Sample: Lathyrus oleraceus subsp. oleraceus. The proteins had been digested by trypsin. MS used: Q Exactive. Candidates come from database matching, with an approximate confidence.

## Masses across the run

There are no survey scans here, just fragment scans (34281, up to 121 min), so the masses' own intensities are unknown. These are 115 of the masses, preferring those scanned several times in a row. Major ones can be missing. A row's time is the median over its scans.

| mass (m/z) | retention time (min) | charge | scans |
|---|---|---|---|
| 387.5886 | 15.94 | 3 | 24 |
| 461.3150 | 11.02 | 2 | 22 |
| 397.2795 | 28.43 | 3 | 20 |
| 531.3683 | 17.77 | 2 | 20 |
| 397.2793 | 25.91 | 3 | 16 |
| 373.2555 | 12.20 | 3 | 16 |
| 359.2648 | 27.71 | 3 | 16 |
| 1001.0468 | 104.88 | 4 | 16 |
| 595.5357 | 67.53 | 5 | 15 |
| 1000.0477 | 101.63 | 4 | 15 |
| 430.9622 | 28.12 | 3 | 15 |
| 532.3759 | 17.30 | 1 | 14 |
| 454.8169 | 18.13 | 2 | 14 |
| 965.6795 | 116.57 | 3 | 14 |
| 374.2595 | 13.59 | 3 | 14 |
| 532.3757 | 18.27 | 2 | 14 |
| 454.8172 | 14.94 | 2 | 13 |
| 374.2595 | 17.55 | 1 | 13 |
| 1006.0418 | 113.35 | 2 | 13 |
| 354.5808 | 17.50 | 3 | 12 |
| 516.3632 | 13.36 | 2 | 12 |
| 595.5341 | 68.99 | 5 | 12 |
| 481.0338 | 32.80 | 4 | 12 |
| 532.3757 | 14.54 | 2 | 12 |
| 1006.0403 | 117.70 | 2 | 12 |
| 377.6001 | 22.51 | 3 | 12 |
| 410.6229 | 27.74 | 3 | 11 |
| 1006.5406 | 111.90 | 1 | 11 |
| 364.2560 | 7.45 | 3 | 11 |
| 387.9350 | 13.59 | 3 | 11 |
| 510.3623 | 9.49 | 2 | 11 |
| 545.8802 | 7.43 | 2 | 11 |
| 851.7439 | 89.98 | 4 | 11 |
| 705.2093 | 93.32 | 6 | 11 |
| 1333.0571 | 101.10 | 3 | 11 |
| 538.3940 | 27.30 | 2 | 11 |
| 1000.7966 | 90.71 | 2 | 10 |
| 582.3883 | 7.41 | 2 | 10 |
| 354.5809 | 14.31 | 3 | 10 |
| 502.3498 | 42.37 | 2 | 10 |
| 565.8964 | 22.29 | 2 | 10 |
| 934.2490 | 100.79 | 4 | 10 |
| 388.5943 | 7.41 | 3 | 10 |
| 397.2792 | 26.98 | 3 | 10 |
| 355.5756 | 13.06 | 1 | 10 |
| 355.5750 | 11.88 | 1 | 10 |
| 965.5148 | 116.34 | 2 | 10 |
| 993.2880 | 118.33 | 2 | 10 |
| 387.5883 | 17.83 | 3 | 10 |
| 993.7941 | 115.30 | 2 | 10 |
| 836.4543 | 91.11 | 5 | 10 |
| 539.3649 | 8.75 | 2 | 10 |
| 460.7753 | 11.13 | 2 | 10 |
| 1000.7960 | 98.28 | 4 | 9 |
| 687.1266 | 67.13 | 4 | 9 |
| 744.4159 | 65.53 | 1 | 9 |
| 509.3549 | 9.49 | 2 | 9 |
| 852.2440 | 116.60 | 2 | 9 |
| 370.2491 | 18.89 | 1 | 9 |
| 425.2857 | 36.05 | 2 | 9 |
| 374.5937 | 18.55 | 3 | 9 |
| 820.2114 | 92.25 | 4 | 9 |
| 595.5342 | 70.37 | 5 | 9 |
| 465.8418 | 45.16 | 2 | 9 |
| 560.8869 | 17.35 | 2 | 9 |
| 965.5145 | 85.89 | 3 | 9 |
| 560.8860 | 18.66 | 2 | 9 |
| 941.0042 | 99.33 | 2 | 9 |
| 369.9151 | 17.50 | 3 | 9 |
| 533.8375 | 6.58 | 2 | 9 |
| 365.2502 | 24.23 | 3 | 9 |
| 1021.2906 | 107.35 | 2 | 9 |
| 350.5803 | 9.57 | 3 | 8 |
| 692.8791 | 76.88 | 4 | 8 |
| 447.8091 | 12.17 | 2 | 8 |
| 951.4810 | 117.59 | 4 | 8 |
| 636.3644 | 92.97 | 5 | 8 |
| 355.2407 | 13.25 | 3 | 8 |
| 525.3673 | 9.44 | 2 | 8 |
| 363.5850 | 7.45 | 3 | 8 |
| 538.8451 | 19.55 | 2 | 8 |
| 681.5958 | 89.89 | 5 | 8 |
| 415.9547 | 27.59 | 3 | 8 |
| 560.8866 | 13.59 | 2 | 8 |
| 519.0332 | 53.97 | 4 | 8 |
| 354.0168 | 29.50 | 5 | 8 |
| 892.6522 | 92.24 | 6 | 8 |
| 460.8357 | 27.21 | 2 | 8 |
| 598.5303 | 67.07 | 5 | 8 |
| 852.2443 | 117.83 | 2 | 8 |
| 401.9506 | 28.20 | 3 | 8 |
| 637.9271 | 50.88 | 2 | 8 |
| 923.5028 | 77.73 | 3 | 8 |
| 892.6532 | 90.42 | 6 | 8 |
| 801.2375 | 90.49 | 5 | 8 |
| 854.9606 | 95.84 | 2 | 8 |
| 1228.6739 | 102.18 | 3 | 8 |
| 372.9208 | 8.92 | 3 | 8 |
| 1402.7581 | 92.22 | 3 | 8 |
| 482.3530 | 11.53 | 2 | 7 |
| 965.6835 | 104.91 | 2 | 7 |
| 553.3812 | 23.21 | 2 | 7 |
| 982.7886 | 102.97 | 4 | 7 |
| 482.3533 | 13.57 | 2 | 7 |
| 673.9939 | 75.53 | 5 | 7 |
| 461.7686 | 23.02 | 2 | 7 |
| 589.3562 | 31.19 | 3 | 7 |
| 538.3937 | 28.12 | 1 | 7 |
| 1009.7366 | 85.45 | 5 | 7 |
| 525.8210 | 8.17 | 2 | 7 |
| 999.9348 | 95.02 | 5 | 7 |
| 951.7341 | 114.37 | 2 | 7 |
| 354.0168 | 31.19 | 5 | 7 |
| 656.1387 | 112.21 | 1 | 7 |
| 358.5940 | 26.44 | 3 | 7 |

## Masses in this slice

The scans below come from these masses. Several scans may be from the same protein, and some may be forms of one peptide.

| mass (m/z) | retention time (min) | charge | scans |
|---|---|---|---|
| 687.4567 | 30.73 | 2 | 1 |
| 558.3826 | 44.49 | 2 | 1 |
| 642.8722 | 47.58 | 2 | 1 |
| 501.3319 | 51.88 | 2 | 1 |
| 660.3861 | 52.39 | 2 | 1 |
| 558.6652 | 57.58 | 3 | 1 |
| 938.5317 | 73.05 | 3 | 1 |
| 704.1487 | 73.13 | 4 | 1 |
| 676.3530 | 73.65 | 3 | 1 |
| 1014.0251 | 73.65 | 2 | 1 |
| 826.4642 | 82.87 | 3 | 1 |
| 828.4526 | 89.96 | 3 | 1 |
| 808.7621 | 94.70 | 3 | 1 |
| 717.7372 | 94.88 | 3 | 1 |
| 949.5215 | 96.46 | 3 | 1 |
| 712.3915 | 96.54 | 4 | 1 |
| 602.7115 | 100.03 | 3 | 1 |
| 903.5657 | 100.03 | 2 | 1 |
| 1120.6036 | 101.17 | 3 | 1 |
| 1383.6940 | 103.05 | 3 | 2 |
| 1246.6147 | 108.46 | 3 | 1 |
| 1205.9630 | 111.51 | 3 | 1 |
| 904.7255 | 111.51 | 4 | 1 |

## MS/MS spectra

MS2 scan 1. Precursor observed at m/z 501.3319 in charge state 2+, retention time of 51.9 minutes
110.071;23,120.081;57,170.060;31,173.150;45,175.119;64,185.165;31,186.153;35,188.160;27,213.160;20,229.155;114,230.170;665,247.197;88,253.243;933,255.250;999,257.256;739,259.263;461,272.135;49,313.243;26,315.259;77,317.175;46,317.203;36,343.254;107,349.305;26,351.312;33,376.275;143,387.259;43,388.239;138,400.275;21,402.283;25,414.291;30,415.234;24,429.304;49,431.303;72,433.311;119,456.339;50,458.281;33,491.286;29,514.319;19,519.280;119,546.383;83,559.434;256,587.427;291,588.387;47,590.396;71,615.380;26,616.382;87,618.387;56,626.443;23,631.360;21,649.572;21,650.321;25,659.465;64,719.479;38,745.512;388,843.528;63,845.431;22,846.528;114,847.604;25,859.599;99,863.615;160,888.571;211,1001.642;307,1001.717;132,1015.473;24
Fragment matches: -
Possible identities: unknown

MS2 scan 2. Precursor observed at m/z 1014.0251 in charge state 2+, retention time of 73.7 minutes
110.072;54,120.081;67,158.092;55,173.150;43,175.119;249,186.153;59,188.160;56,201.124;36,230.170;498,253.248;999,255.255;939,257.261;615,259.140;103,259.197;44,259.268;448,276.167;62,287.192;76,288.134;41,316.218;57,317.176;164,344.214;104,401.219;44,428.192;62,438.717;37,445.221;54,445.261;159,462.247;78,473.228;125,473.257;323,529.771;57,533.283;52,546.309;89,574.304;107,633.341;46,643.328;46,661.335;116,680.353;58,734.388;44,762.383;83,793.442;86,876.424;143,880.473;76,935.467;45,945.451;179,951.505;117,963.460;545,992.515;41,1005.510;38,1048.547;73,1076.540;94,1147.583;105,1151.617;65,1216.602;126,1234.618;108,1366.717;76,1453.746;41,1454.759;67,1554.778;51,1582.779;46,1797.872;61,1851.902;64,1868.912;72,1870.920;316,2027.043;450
Fragment matches: 175.119: y1 +R, 276.167: y2 +T, 462.247: y3 +W, 533.283: y4 +A, 680.353: y5 +F, 793.442: y6 +I, 880.473: y7 +S, 951.505: y8 +A, 1151.617: y10 +SI, 633.341: y11++ +N, 1366.717: y12 +T, 1453.746: y13 +S, 287.192: b1 +[TMT6plex]-G, 344.214: b2 +G, 473.257: b3 +E, 574.304: b4 +T, 661.335: b5 +S, 762.383: b6 +T, 876.424: b7 +N, 963.460: b8 +S, 1076.540: b9 +I, 1147.583: b10 +A, 1234.618: b11 +S, 158.092: y1-NH3, 259.140: y2-NH3, 445.221: y3-NH3, 643.328: b5-H2O, 945.451: b8-H2O, 1216.602: b11-H2O, 259.197: a1, 316.218: a2, 445.261: a3, 546.309: a4, 734.388: a6, 935.467: a8, 1048.547: a9, 1005.510: prec-NH3++, 2027.043: prec, 201.124: int SI, 288.134: int WT, 120.081: immonium F, 230.170: whole tag, 1454.759: y13 isotope
Possible identities:
1. [TMT6plex]-GGETSTNSIASIFAWTR [99%]
Protein: Isocitrate dehydrogenase [NADP] (KIW84_021451, A0A9D4YBP9)

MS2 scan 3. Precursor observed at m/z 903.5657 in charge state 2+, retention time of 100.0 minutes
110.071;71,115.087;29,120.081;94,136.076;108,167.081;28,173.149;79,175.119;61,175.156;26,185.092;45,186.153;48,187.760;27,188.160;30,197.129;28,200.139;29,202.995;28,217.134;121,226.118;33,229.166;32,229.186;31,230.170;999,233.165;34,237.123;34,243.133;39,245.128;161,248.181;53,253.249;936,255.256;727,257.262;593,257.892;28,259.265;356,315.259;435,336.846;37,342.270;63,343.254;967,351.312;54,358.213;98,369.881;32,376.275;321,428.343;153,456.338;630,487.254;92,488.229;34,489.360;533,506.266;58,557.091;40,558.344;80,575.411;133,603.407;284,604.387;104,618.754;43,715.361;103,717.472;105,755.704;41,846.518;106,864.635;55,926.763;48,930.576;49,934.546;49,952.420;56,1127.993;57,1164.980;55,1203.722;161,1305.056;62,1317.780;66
Fragment matches: 376.275: y1 +K[TMT6plex], 489.360: y2 +I, 604.387: y3 +D, 717.472: y4 +L, 846.518: y5 +E, 1203.722: y8 +PFL, 343.254: b1 +[TMT6plex]-L, 456.338: b2 +I, 603.407: b3 +F, 315.259: a1, 428.343: a2, 575.411: a3, 217.134: int FP-CO, 243.133: int LE, 245.128: int FP, 358.213: int IFP, 487.254: int PFLE, 715.361: int PFLELD, 120.081: immonium F, 230.170: whole tag
Possible identities:
1. [TMT6plex]-LIFPFLELDIK[TMT6plex] [99%]
Protein: Isocitrate dehydrogenase [NADP] (KIW84_021451, A0A9D4YBP9)

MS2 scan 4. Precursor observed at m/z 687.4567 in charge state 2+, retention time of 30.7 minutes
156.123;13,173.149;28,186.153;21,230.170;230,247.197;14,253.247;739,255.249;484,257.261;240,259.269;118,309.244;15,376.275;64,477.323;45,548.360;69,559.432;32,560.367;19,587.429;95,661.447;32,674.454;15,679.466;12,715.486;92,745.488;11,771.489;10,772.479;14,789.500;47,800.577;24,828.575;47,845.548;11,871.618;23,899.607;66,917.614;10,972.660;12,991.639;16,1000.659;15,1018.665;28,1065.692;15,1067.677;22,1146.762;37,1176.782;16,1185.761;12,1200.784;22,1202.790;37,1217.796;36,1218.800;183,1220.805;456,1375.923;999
Fragment matches: -
Possible identities: unidentified

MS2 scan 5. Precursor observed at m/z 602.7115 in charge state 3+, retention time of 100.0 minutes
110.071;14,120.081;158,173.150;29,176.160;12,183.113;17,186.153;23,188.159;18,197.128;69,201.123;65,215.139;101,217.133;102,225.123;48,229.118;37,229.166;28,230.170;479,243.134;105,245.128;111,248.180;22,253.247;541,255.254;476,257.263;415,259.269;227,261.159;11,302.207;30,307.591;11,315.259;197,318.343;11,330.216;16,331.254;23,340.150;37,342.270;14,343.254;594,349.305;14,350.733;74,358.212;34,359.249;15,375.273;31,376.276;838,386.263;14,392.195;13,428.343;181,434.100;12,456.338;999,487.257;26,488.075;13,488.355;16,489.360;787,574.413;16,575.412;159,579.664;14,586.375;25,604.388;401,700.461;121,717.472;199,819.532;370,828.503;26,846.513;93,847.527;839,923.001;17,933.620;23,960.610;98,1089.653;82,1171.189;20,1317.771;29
The same neutral mass as scan 3, at another charge and at about the same time. The peaks in common include scan 3's b1, b2, y1, y2, y3, y4 and y5.
Fragment matches: 376.276: y1 +K[TMT6plex], 489.360: y2 +I, 604.388: y3 +D, 717.472: y4 +L, 846.513: y5 +E, 343.254: b1 +[TMT6plex]-L, 456.338: b2 +I, 700.461: b4 +FP, 847.527: b5 +F, 960.610: b6 +L, 1089.653: b7 +E, 1317.771: b9 +LD, 359.249: y1-NH3, 586.375: y3-H2O, 828.503: y5-H2O, 315.259: a1, 428.343: a2, 575.412: a3, 819.532: a5, 201.123: int LD-CO, 215.139: int LE-CO, 217.133: int FP-CO, 225.123: int LE-H2O, 229.118: int LD, 243.134: int LE, 245.128: int FP, 261.159: int IF, 358.212: int IFP, 392.195: int FPF, 487.257: int PFLE, 120.081: immonium F, 230.170: whole tag
Possible identities:
1. [TMT6plex]-LIFPFLELDIK[TMT6plex] [99%]
Protein: Isocitrate dehydrogenase [NADP] (KIW84_021451, A0A9D4YBP9)

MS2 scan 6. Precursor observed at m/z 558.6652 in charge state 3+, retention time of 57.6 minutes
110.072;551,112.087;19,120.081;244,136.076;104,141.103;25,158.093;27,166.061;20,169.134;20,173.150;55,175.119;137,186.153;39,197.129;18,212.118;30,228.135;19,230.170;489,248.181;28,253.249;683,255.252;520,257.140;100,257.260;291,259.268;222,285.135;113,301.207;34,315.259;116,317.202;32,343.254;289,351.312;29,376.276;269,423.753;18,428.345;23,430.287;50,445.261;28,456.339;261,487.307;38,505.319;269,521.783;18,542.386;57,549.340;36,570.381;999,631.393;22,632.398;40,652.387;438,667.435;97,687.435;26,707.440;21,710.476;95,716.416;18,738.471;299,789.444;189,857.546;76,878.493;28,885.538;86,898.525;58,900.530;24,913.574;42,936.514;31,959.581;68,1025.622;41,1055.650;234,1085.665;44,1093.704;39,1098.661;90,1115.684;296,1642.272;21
Fragment matches: 376.276: y1 +K[TMT6plex], 505.319: y2 +E, 652.387: y3 +F, 789.444: y4 +H, 936.514: y5 +F, 343.254: b1 +[TMT6plex]-I, 456.339: b2 +I, 570.381: b3 +N, 667.435: b4 +P, 738.471: b5 +A, 885.538: b6 +F, 487.307: y2-H2O, 315.259: a1, 428.345: a2, 542.386: a3, 710.476: a5, 857.546: a6, 228.135: int IN, 257.140: int FH-CO, 285.135: int FH, 110.072: immonium H, 120.081: immonium F, 230.170: whole tag
Possible identities:
1. [TMT6plex]-IINPAFHFEK[TMT6plex] [99%]
Protein: Uncharacterized protein (KIW84_010071, A0A9D5BB22)

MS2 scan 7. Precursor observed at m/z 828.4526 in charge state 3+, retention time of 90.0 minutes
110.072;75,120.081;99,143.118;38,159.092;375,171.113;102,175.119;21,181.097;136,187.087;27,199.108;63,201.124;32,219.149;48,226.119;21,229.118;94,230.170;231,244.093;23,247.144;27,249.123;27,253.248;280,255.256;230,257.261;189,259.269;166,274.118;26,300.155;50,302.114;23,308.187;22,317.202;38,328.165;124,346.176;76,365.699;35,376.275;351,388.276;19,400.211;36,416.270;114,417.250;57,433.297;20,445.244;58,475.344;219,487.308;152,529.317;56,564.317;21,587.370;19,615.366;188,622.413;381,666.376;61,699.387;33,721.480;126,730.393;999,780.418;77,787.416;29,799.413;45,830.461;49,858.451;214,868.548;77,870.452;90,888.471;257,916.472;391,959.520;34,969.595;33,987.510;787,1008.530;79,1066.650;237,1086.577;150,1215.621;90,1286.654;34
Fragment matches: 376.275: y1 +K[TMT6plex], 475.344: y2 +V, 622.413: y3 +F, 721.480: y4 +V, 868.548: y5 +F, 969.595: y6 +T, 1066.650: y7 +P, 699.387: y10++ +EAM, 317.202: b1 +[TMT6plex]-S, 416.270: b2 +V, 487.308: b3 +A, 615.366: b4 +Q, 730.393: b5 +D, 916.472: b6 +W, 987.510: b7 +A, 1086.577: b8 +V, 1215.621: b9 +E, 1286.654: b10 +A, 388.276: a2, 587.370: a4, 888.471: a6, 959.520: a7, 143.118: int VA-CO, 171.113: int VA, 181.097: int PT-H2O, 199.108: int PT, 201.124: int VE-CO, 219.149: int FV-CO, 229.118: int VE, 244.093: int QD, 247.144: int FV, 249.123: int TF, 274.118: int DW-CO, 300.155: int AVE, 302.114: int DW, 328.165: int PTF-H2O, 346.176: int PTF, 445.244: int PTFV, 120.081: immonium F, 159.092: immonium W, 230.170: whole tag
Possible identities:
1. [TMT6plex]-SVAQDWAVEAMPTFVFVK[TMT6plex] [99%]
Protein: Thioredoxin h (trxh, Q9AR82)

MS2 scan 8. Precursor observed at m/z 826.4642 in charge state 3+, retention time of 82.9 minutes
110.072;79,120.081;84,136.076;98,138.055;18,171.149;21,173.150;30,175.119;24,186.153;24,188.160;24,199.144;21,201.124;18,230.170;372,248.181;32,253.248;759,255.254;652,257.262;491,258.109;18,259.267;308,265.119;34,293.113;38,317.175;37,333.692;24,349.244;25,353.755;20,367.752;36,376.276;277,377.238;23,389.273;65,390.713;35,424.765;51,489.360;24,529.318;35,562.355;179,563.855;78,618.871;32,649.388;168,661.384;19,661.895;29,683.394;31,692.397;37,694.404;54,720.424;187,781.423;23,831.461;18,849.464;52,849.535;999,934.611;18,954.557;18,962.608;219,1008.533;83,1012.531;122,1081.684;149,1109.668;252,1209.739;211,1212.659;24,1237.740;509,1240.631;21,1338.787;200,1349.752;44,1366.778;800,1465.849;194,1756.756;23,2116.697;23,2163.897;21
Fragment matches: 376.276: y1 +K[TMT6plex], 562.355: y2 +W, 649.388: y3 +S, 720.424: y4 +A, 849.464: y5 +E, 1012.531: y6 +Y, 1240.631: y8 +EV, 377.238: b1 +[TMT6plex]-F, 367.752: b2++ +K[TMT6plex], 962.608: b4 +DI, 1109.668: b5 +F, 1237.740: b6 +Q, 1366.778: b7 +E, 1465.849: b8 +V, 831.461: y5-H2O, 1349.752: b7-NH3, 349.244: a1, 934.611: a4, 1081.684: a5, 1209.739: a6, 1338.787: a7, 258.109: int QE, 265.119: int YE-CO, 293.113: int YE, 120.081: immonium F, 136.076: immonium Y, 230.170: whole tag
Possible identities:
1. [TMT6plex]-FK[TMT6plex]DIFQEVYEASWK[TMT6plex] [99%]
Protein: Isocitrate dehydrogenase [NADP] (KIW84_021451, A0A9D4YBP9)

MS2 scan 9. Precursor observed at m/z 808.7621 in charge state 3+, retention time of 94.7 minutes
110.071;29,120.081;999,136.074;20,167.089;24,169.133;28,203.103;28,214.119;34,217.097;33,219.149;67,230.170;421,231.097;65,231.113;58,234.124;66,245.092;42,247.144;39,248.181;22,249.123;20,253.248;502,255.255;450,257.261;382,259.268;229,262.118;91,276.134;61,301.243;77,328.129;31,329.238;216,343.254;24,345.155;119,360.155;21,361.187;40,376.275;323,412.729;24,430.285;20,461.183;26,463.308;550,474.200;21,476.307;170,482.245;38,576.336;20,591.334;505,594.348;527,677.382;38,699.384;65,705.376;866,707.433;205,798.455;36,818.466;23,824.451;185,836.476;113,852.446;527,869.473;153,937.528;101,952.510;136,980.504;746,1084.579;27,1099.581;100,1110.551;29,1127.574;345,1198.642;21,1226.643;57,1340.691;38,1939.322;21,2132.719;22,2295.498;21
Fragment matches: 376.275: y1 +K[TMT6plex], 463.308: y2 +S, 594.348: y3 +M, 707.433: y4 +I, 836.476: y5 +E, 937.528: y6 +T, 1198.642: y8 +NF, 329.238: b1 +[TMT6plex]-V, 476.307: b2 +F, 591.334: b3 +D, 705.376: b4 +N, 852.446: b5 +F, 980.504: b6 +Q, 1127.574: b7 +F, 1226.643: b8 +V, 1340.691: b9 +N, 576.336: y3-H2O, 818.466: y5-H2O, 1110.551: b7-NH3, 301.243: a1, 677.382: a4, 824.451: a5, 952.510: a6, 1099.581: a7, 203.103: int TE-CO, 214.119: int VN, 219.149: int FV-CO, 231.097: int TE, 231.113: int FT-H2O, 234.124: int NF-CO, 247.144: int FV, 249.123: int FT, 262.118: int NF, 276.134: int FQ, 361.187: int FVN, 120.081: immonium F, 230.170: whole tag
Possible identities:
1. [TMT6plex]-VFDNFQFVNFTEIMSK[TMT6plex] [99%]
Protein: E3 ubiquitin-protein ligase rglg2 (KIW84_012113, A0A9D5GW78)

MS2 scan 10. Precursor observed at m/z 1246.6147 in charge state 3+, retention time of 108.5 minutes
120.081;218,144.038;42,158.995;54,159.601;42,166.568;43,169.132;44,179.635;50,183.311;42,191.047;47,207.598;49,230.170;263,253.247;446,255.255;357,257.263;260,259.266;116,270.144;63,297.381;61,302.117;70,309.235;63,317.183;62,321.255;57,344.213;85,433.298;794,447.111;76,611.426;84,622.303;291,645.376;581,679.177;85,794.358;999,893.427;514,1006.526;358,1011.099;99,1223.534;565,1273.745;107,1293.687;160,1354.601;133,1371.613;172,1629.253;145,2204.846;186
Fragment matches: 433.298: y2 +GK[+229.1629], 645.376: y4 +PD, 1006.526: y7 +LVC[+45.9877], 344.213: b1 +[+229.1629]-N, 622.303: b3 +YD, 794.358: b5 +GD, 893.427: b6 +V, 1223.534: b9 +QSD, 120.081: immonium F, 230.170: whole tag
Possible identities:
1. [+229.1629]-NYDGDVQSDFLAQGFGSLGLMTSVLVC[+45.9877]PDGK[+229.1629] [90%]
Protein: Isocitrate dehydrogenase [NADP] (KIW84_021451, A0A9D4YBP9)

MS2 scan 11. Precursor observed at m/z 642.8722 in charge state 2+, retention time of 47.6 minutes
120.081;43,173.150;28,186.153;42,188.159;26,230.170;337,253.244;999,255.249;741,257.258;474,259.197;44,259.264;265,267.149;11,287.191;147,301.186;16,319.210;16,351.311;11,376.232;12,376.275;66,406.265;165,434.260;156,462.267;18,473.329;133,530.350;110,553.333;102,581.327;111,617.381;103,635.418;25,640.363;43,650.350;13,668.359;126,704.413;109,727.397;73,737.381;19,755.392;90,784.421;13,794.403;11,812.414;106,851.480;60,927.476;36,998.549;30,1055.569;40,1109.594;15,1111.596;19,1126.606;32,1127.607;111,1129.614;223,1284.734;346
Fragment matches: 376.275: y1 +K[TMT6plex], 473.329: y2 +P, 530.350: y3 +G, 617.381: y4 +S, 704.413: y5 +S, 851.480: y6 +F, 998.549: y7 +F, 287.191: b1 +[TMT6plex]-G, 434.260: b2 +F, 581.327: b3 +F, 668.359: b4 +S, 755.392: b5 +S, 812.414: b6 +G, 650.350: b4-H2O, 737.381: b5-H2O, 794.403: b6-H2O, 259.197: a1, 406.265: a2, 553.333: a3, 640.363: a4, 727.397: a5, 784.421: a6, 1284.734: prec, 120.081: immonium F, 230.170: whole tag
Possible identities:
1. [TMT6plex]-GFFSSGPK[TMT6plex] [99%]
Protein: NADP-dependent oxidoreductase domain-containing protein (KIW84_035721, A0A9D5B148)

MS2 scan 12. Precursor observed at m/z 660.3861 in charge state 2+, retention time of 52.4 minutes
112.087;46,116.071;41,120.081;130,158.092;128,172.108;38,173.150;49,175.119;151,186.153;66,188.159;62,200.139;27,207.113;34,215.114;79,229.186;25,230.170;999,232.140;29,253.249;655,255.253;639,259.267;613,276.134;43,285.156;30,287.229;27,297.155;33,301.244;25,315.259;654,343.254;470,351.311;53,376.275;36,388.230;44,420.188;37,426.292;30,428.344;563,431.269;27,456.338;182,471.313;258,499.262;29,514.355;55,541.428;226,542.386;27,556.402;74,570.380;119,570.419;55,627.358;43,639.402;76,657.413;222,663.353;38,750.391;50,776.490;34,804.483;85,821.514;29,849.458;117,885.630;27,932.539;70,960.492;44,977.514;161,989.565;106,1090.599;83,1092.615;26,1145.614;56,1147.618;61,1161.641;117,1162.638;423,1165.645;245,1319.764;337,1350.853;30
Fragment matches: 175.119: y1 +R, 232.140: y2 +G, 388.230: y4 +GV, 663.353: y6 +FQ, 750.391: y7 +S, 849.458: y8 +V, 977.514: y9 +Q, 343.254: b1 +[TMT6plex]-I, 471.313: b2 +Q, 570.380: b3 +V, 657.413: b4 +S, 804.483: b5 +F, 932.539: b6 +Q, 989.565: b7 +G, 158.092: y1-NH3, 215.114: y2-NH3, 499.262: y5-NH3, 960.492: y9-NH3, 639.402: b4-H2O, 315.259: a1, 542.386: a3, 776.490: a5, 1319.764: prec, 285.156: int QGV, 420.188: int SFQG, 112.087: immonium R-NH3, 120.081: immonium F, 230.170: whole tag
Possible identities:
1. [TMT6plex]-IQVSFQGVGR [99%]
Protein: Plant UBX domain-containing protein 3 (KIW84_014847, A0A9D5BP25)

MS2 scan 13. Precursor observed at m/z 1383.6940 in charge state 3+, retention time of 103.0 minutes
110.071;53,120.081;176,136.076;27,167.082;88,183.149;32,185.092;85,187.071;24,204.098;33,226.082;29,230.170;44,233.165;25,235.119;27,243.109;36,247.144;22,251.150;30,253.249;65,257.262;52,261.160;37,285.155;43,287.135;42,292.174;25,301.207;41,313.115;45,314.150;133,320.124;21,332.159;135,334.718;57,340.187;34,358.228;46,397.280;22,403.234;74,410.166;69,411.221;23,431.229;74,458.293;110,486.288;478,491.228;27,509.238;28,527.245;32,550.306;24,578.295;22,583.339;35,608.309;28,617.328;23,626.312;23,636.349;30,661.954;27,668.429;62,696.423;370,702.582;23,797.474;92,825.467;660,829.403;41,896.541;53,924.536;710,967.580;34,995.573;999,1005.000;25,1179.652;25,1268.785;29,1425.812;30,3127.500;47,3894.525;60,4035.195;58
Fragment matches: -
Possible identities: unidentified

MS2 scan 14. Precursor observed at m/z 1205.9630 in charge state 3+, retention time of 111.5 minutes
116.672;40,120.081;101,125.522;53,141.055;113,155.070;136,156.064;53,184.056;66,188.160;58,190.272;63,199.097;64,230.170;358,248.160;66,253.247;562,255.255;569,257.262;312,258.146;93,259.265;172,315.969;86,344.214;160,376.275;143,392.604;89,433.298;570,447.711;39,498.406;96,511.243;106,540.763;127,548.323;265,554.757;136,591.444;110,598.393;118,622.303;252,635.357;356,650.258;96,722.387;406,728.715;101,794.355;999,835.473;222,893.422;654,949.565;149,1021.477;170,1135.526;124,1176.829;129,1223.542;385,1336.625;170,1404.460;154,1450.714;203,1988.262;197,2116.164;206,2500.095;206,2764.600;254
Fragment matches: 376.275: y1 +K[TMT6plex], 433.298: y2 +G, 548.323: y3 +D, 635.357: y4 +S, 722.387: y5 +S, 835.473: y6 +L, 344.214: b1 +[TMT6plex]-N, 622.303: b3 +YD, 794.355: b5 +GD, 893.422: b6 +V, 1021.477: b7 +Q, 1223.542: b9 +SD, 1336.625: b10 +L, 258.146: int GSL, 120.081: immonium F, 230.170: whole tag
Possible identities:
1. [TMT6plex]-NYDGDVQSDLLAQGFGSLGLMASVLLSSDGK[TMT6plex] [90%]
Protein: a variant or close relative of Isocitrate dehydrogenase [NADP] (KIW84_021451, A0A9D4YBP9)

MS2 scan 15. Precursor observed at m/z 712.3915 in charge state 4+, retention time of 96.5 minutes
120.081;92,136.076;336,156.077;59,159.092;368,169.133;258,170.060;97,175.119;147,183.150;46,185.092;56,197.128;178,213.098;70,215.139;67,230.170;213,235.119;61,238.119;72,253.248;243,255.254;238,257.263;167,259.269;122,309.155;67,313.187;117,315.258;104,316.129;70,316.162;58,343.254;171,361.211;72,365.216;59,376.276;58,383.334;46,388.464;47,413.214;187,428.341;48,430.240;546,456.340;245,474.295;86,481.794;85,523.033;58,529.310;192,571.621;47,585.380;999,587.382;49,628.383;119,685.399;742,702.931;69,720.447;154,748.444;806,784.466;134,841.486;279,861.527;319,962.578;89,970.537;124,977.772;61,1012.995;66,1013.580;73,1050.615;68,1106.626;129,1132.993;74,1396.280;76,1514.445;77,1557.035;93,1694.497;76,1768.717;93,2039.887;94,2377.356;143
Fragment matches: 175.119: y1 +R, 430.240: y4 +PSA, 529.310: y5 +V, 628.383: y6 +V, 685.399: y7 +G, 784.466: y8 +V, 841.486: y9 +G, 970.537: y10 +E, 343.254: b1 +[TMT6plex]-L, 456.340: b2 +I, 585.380: b3 +E, 748.444: b4 +Y, 861.527: b5 +I, 962.578: b6 +T, 1106.626: b8 +SG, 316.162: y3-NH3, 413.214: y4-NH3, 315.258: a1, 428.341: a2, 720.447: a4, 169.133: int PV-CO, 185.092: int PS, 197.128: int PV, 215.139: int IT, 313.187: int GVGV, 316.129: int WE, 136.076: immonium Y, 159.092: immonium W, 230.170: whole tag
Possible identities:
1. [TMT6plex]-LIEYITSGPVVSMAWEGVGVVPSAR [99%]
Protein: Nucleoside diphosphate kinase 2, chloroplastic (NDPK2, P47923)

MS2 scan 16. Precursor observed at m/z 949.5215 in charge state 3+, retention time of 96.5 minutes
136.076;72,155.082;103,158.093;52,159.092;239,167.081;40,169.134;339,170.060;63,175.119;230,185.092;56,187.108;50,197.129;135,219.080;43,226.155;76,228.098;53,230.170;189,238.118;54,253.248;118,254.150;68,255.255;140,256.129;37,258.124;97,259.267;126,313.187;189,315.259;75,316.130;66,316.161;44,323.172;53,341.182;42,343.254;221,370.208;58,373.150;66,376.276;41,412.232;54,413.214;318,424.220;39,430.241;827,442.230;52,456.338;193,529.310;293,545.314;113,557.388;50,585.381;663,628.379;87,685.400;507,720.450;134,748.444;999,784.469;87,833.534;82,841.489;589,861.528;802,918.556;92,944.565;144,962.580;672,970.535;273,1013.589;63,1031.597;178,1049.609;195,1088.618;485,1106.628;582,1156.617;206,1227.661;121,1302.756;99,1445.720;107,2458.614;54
The same neutral mass as scan 15, in a different charge state and at about the same time. Shared peaks include scan 15's y1, y4, y5, y6, y7, y8, y9 and y10.
Fragment matches: 175.119: y1 +R, 430.241: y4 +PSA, 529.310: y5 +V, 628.379: y6 +V, 685.400: y7 +G, 784.469: y8 +V, 841.489: y9 +G, 970.535: y10 +E, 1156.617: y11 +W, 1445.720: y14 +SMA, 343.254: b1 +[TMT6plex]-L, 456.338: b2 +I, 585.381: b3 +E, 748.444: b4 +Y, 861.528: b5 +I, 962.580: b6 +T, 1049.609: b7 +S, 1106.628: b8 +G, 1302.756: b10 +PV, 158.093: y1-NH3, 316.161: y3-NH3, 412.232: y4-H2O, 413.214: y4-NH3, 944.565: b6-H2O, 1031.597: b7-H2O, 1088.618: b8-H2O, 315.259: a1, 557.388: a3, 720.450: a4, 833.534: a5, 155.082: int GP, 167.081: int PS-H2O, 169.134: int PV-CO, 185.092: int PS, 187.108: int VS, 197.129: int PV, 219.080: int SM, 238.118: int PSA-H2O, 254.150: int GPV, 256.129: int PSA, 258.124: int AW, 313.187: int GVGV, 316.130: int WE, 341.182: int SGPV, 373.150: int WEG, 136.076: immonium Y, 159.092: immonium W, 230.170: whole tag
Possible identities:
1. [TMT6plex]-LIEYITSGPVVSMAWEGVGVVPSAR [99%]
Protein: Nucleoside diphosphate kinase 2, chloroplastic (NDPK2, P47923)

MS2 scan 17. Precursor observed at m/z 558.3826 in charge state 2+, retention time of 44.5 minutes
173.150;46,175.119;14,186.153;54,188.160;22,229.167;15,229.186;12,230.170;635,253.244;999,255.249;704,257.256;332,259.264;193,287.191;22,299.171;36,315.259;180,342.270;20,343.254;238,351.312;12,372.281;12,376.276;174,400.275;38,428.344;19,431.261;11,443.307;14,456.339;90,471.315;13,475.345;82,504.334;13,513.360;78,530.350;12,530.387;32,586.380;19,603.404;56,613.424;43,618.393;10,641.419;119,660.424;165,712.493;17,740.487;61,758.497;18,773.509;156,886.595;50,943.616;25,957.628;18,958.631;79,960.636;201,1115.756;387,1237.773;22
Fragment matches: 376.276: y1 +K[TMT6plex], 475.345: y2 +V, 773.509: y6, 343.254: b1 +[TMT6plex]-I, 400.275: b2 +G, 471.315: b3 +A, 641.419: b5 +LG, 740.487: b6 +V, 315.259: a1, 372.281: a2, 613.424: a5, 712.493: a6, 1115.756: prec, 230.170: whole tag
Possible identities:
1. [TMT6plex]-IGALGVK[TMT6plex] [45%]
Protein: Uncharacterized protein (KIW84_065578, A0A9D4WHL1), if the peptide is right

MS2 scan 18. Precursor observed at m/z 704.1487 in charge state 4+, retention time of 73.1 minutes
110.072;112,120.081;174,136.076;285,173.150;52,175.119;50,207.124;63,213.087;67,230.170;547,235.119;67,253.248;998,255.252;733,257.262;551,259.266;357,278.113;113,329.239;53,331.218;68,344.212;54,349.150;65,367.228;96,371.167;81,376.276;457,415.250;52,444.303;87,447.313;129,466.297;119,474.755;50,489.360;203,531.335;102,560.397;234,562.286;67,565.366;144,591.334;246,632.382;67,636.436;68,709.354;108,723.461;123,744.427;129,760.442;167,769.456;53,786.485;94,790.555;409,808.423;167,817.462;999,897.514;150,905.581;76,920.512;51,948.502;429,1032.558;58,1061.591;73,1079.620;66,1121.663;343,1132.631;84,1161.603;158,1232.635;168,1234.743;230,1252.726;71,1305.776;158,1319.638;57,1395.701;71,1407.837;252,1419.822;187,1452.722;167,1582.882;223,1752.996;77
Fragment matches: 376.276: y1 +K[TMT6plex], 790.555: y3 +GK[TMT6plex], 905.581: y4 +D, 1121.663: y6 +SE, 1234.743: y7 +L, 1305.776: y8 +A, 1419.822: y9 +N, 1582.882: y10 +Y, 1752.996: y12 +AV, 331.218: b1 +[TMT6plex]-T, 444.303: b2 +I, 531.335: b3 +S, 632.382: b4 +T, 760.442: b5 +Q, 817.462: b6 +G, 948.502: b7 +M, 1061.591: b8 +L, 1132.631: b9 +A, 920.512: a7, 349.150: int YNA, 136.076: immonium Y, 230.170: whole tag
Possible identities:
1. [TMT6plex]-TISTQGMLAVYNALSEDGK[TMT6plex]K[TMT6plex] [99%]
Protein: Ketol-acid reductoisomerase, chloroplastic (PGAAIR, O82043)

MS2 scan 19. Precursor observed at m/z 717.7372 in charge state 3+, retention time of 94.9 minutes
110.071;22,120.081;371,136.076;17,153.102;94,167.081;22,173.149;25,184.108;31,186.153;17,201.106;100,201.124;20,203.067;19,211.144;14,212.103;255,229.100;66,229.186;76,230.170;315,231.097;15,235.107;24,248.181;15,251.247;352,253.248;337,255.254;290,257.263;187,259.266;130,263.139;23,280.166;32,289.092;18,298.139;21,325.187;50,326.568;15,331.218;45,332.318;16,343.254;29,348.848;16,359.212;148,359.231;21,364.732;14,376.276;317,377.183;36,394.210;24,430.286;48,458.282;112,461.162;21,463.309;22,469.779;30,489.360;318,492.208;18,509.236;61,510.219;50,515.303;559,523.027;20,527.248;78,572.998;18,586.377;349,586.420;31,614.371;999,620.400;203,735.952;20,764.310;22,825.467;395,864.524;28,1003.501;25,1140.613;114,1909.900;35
Fragment matches: 376.276: y1 +K[TMT6plex], 489.360: y2 +L, 620.400: y3 +M, 359.231: y4++ +P, 864.524: y5 +F, 359.212: b1 +[TMT6plex]-E, 458.282: b2 +V, 515.303: b3 +G, 614.371: b4 +V, 825.467: b6 +PN, 1140.613: b9 +LSD, 331.218: a1, 430.286: a2, 586.377: a4, 184.108: int PN-CO, 201.106: int PM-CO, 201.124: int LS, 203.067: int SD, 212.103: int PN, 229.100: int PM, 325.187: int PNL, 527.248: int PNLSD, 120.081: immonium F, 230.170: whole tag
Possible identities:
1. [TMT6plex]-EVGVPNLSDFFPMLK[TMT6plex] [99%]
Protein: Cytochrome P450 (KIW84_044693, A0A9D5AT98)

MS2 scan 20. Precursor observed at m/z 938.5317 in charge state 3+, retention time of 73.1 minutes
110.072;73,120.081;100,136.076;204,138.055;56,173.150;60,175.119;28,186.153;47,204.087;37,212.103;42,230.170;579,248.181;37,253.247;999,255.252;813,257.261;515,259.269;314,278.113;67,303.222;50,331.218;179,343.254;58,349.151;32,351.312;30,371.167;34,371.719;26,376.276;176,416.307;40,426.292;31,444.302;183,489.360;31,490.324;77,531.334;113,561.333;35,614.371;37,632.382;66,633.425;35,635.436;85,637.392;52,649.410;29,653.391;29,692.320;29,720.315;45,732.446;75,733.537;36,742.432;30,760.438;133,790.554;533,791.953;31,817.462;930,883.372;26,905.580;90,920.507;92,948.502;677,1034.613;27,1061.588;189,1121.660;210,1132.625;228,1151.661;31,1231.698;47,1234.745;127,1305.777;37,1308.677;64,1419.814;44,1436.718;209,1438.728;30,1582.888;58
Same neutral mass as scan 18, at another charge and at about the same time. The peaks in common include that scan's y1, y3, y4, y6, y7, y8, y9 and y10.
Fragment matches: 376.276: y1 +K[TMT6plex], 733.537: y2 +K[TMT6plex], 790.554: y3 +G, 905.580: y4 +D, 1034.613: y5 +E, 1121.660: y6 +S, 561.333: y6++, 1234.745: y7 +L, 1305.777: y8 +A, 653.391: y8++, 1419.814: y9 +N, 1582.888: y10 +Y, 791.953: y10++, 331.218: b1 +[TMT6plex]-T, 444.302: b2 +I, 531.334: b3 +S, 632.382: b4 +T, 760.438: b5 +Q, 817.462: b6 +G, 948.502: b7 +M, 1061.588: b8 +L, 1132.625: b9 +A, 1231.698: b10 +V, 426.292: b2-H2O, 614.371: b4-H2O, 742.432: b5-H2O, 303.222: a1, 416.307: a2, 732.446: a5, 920.507: a7, 278.113: int YN, 349.151: int YNA, 136.076: immonium Y, 230.170: whole tag
Possible identities:
1. [TMT6plex]-TISTQGMLAVYNALSEDGK[TMT6plex]K[TMT6plex] [99%]
Protein: Ketol-acid reductoisomerase, chloroplastic (PGAAIR, O82043)

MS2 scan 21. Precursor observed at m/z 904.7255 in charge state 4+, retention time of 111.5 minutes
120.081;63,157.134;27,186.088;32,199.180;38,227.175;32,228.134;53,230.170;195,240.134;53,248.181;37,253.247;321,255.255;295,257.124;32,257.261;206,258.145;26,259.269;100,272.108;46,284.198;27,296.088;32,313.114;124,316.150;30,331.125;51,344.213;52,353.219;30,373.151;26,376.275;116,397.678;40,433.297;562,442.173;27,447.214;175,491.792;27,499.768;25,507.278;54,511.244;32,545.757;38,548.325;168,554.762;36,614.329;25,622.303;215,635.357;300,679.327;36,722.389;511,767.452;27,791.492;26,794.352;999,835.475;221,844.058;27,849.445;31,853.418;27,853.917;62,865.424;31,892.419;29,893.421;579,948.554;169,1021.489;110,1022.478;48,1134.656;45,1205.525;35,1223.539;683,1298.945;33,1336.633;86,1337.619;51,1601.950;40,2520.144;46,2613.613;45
The same neutral mass as scan 14, at another charge and at about the same time. Shared peaks include scan 14's b9, b10, y1, y2, y3, y4, y5 and y6.
Fragment matches: 376.275: y1 +K[TMT6plex], 433.297: y2 +G, 548.325: y3 +D, 635.357: y4 +S, 722.389: y5 +S, 835.475: y6 +L, 948.554: y7 +L, 1134.656: y9 +SV, 344.213: b1 +[TMT6plex]-N, 507.278: b2 +Y, 622.303: b3 +D, 679.327: b4 +G, 794.352: b5 +D, 893.421: b6 +V, 1021.489: b7 +Q, 1223.539: b9 +SD, 1336.633: b10 +L, 1205.525: b9-H2O, 865.424: a6, 186.088: int QG, 199.180: int LL-CO, 227.175: int LL, 228.134: int VQ, 240.134: int GSL-H2O, 257.124: int AQG, 258.145: int GSL, 284.198: int LGL, 313.114: int QSD-H2O, 316.150: int SDL, 331.125: int QSD, 120.081: immonium F, 230.170: whole tag
Possible identities:
1. [TMT6plex]-NYDGDVQSDLLAQGFGSLGLMASVLLSSDGK[TMT6plex] [99%]
Protein: a variant or close relative of Isocitrate dehydrogenase [NADP] (KIW84_021451, A0A9D4YBP9)

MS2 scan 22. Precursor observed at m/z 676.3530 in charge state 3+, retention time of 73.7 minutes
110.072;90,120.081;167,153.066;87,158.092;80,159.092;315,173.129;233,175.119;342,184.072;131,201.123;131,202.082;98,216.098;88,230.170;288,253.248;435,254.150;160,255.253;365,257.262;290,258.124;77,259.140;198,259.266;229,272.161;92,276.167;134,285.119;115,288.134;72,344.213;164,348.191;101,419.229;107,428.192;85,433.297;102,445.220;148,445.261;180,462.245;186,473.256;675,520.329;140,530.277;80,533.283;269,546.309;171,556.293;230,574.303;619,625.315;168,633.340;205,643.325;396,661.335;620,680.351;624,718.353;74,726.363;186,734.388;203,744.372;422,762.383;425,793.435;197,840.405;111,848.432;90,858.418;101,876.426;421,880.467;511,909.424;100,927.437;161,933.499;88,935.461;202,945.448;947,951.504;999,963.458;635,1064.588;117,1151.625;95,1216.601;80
Same neutral mass as scan 2, at another charge and at about the same time. Shared peaks include that scan's y3, y4, y5, y6, y7, y8, y10 and y11++.
Fragment matches: 175.119: y1 +R, 276.167: y2 +T, 462.245: y3 +W, 533.283: y4 +A, 680.351: y5 +F, 793.435: y6 +I, 880.467: y7 +S, 951.504: y8 +A, 1064.588: y9 +I, 1151.625: y10 +S, 633.340: y11++ +N, 344.213: b2 +[TMT6plex]-GG, 473.256: b3 +E, 574.303: b4 +T, 661.335: b5 +S, 762.383: b6 +T, 876.426: b7 +N, 963.458: b8 +S, 158.092: y1-NH3, 259.140: y2-NH3, 445.220: y3-NH3, 933.499: y8-H2O, 556.293: b4-H2O, 643.325: b5-H2O, 744.372: b6-H2O, 858.418: b7-H2O, 945.448: b8-H2O, 1216.601: b11-H2O, 445.261: a3, 546.309: a4, 734.388: a6, 848.432: a7, 935.461: a8, 173.129: int SI-CO, 184.072: int NS-H2O, 201.123: int SI, 202.082: int NS, 216.098: int TN, 254.150: int SIA-H2O, 258.124: int AW, 272.161: int SIA, 288.134: int WT, 348.191: int SIF, 419.229: int ASIF, 120.081: immonium F, 159.092: immonium W, 230.170: whole tag
Possible identities:
1. [TMT6plex]-GGETSTNSIASIFAWTR [99%]
Protein: Isocitrate dehydrogenase [NADP] (KIW84_021451, A0A9D4YBP9)

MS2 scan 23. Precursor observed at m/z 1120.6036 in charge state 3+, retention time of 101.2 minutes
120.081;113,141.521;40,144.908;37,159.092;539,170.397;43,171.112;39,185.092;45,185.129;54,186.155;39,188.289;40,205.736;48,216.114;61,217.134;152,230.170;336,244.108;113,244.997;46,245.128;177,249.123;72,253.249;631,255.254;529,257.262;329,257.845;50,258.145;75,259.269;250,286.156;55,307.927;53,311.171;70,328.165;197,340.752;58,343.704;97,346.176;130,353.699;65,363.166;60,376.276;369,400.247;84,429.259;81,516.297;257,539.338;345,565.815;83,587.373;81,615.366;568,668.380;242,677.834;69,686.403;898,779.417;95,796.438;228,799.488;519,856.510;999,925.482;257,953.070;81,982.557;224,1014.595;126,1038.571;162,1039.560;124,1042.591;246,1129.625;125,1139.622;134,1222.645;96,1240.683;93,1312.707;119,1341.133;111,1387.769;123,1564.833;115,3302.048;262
Fragment matches: 376.276: y1 +K[TMT6plex], 539.338: y2 +Y, 668.380: y3 +E, 796.438: y4 +Q, 925.482: y5 +E, 1038.571: y6 +L, 1139.622: y7 +T, 516.297: b3 +[TMT6plex]-ATN, 615.366: b4 +V, 686.403: b5 +A, 799.488: b6 +L, 856.510: b7 +G, 1042.591: b8 +W, 1129.625: b9 +S, 779.417: y4-NH3, 1222.645: y8-H2O, 587.373: a4, 1014.595: a8, 171.112: int VA, 185.092: int SP, 185.129: int AL, 216.114: int GW-CO, 217.134: int PF-CO, 244.108: int GW, 245.128: int PF, 249.123: int FT, 258.145: int SVA, 328.165: int PFT-H2O, 346.176: int PFT, 120.081: immonium F, 159.092: immonium W, 230.170: whole tag
Possible identities:
1. [TMT6plex]-ATNVALGWSVALGSPFTFATTLEQEYK[TMT6plex] [99%]
Protein: Ketol-acid reductoisomerase, chloroplastic (PGAAIR, O82043)

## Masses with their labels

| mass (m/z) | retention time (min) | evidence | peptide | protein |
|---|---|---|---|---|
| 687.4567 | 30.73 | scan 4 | no label | - |
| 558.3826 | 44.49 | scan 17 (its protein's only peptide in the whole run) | [TMT6plex]-IGALGVK[TMT6plex] (only a guess) | Uncharacterized protein (A0A9D4WHL1), if the peptide is right (rests on one peptide) |
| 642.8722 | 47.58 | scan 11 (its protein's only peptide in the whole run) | [TMT6plex]-GFFSSGPK[TMT6plex] | NADP-dependent oxidoreductase domain-containing protein (A0A9D5B148) (rests on one peptide) |
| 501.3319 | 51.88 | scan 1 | no label | - |
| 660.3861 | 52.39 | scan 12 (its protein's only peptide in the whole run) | [TMT6plex]-IQVSFQGVGR | Plant UBX domain-containing protein 3 (A0A9D5BP25) (rests on one peptide) |
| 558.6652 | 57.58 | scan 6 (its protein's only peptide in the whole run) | [TMT6plex]-IINPAFHFEK[TMT6plex] | Uncharacterized protein (A0A9D5BB22) (rests on one peptide) |
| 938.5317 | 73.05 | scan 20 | [TMT6plex]-TISTQGMLAVYNALSEDGK[TMT6plex]K[TMT6plex] | PGAAIR |
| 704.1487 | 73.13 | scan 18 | [TMT6plex]-TISTQGMLAVYNALSEDGK[TMT6plex]K[TMT6plex] | PGAAIR |
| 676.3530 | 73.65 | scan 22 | [TMT6plex]-GGETSTNSIASIFAWTR | Isocitrate dehydrogenase [NADP] (A0A9D4YBP9) |
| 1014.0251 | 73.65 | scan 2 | [TMT6plex]-GGETSTNSIASIFAWTR | Isocitrate dehydrogenase [NADP] (A0A9D4YBP9) |
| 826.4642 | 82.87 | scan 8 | [TMT6plex]-FK[TMT6plex]DIFQEVYEASWK[TMT6plex] | Isocitrate dehydrogenase [NADP] (A0A9D4YBP9) |
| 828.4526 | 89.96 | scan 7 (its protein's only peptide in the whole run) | [TMT6plex]-SVAQDWAVEAMPTFVFVK[TMT6plex] | trxh (rests on one peptide) |
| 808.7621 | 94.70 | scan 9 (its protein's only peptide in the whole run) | [TMT6plex]-VFDNFQFVNFTEIMSK[TMT6plex] | E3 ubiquitin-protein ligase rglg2 (A0A9D5GW78) (rests on one peptide) |
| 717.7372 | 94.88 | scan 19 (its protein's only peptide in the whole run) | [TMT6plex]-EVGVPNLSDFFPMLK[TMT6plex] | Cytochrome P450 (A0A9D5AT98) (rests on one peptide) |
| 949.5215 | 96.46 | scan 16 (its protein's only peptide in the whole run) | [TMT6plex]-LIEYITSGPVVSMAWEGVGVVPSAR | NDPK2 (rests on one peptide) |
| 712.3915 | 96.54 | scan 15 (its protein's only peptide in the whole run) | [TMT6plex]-LIEYITSGPVVSMAWEGVGVVPSAR | NDPK2 (rests on one peptide) |
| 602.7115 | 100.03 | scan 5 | [TMT6plex]-LIFPFLELDIK[TMT6plex] | Isocitrate dehydrogenase [NADP] (A0A9D4YBP9) |
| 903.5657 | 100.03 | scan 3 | [TMT6plex]-LIFPFLELDIK[TMT6plex] | Isocitrate dehydrogenase [NADP] (A0A9D4YBP9) |
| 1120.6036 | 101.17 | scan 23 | [TMT6plex]-ATNVALGWSVALGSPFTFATTLEQEYK[TMT6plex] | PGAAIR |
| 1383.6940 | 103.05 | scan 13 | no label | - |
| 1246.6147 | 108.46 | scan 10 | [+229.1629]-NYDGDVQSDFLAQGFGSLGLMTSVLVC[+45.9877]PDGK[+229.1629] | Isocitrate dehydrogenase [NADP] (A0A9D4YBP9) |
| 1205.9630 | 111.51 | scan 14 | [TMT6plex]-NYDGDVQSDLLAQGFGSLGLMASVLLSSDGK[TMT6plex] | a variant or close relative of Isocitrate dehydrogenase [NADP] (A0A9D4YBP9) |
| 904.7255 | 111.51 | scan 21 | [TMT6plex]-NYDGDVQSDLLAQGFGSLGLMASVLLSSDGK[TMT6plex] | a variant or close relative of Isocitrate dehydrogenase [NADP] (A0A9D4YBP9) |

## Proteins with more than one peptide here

- Scans 2, 3, 5, 8, 10, 14, 21 and 22: 5 peptides of Isocitrate dehydrogenase [NADP] (KIW84_021451, A0A9D4YBP9) or of its close relatives.
- Scans 18, 20 and 23: 2 peptides of Ketol-acid reductoisomerase, chloroplastic (PGAAIR, O82043). These scans cover residues 271-297 and 347-366 of its 581 residues.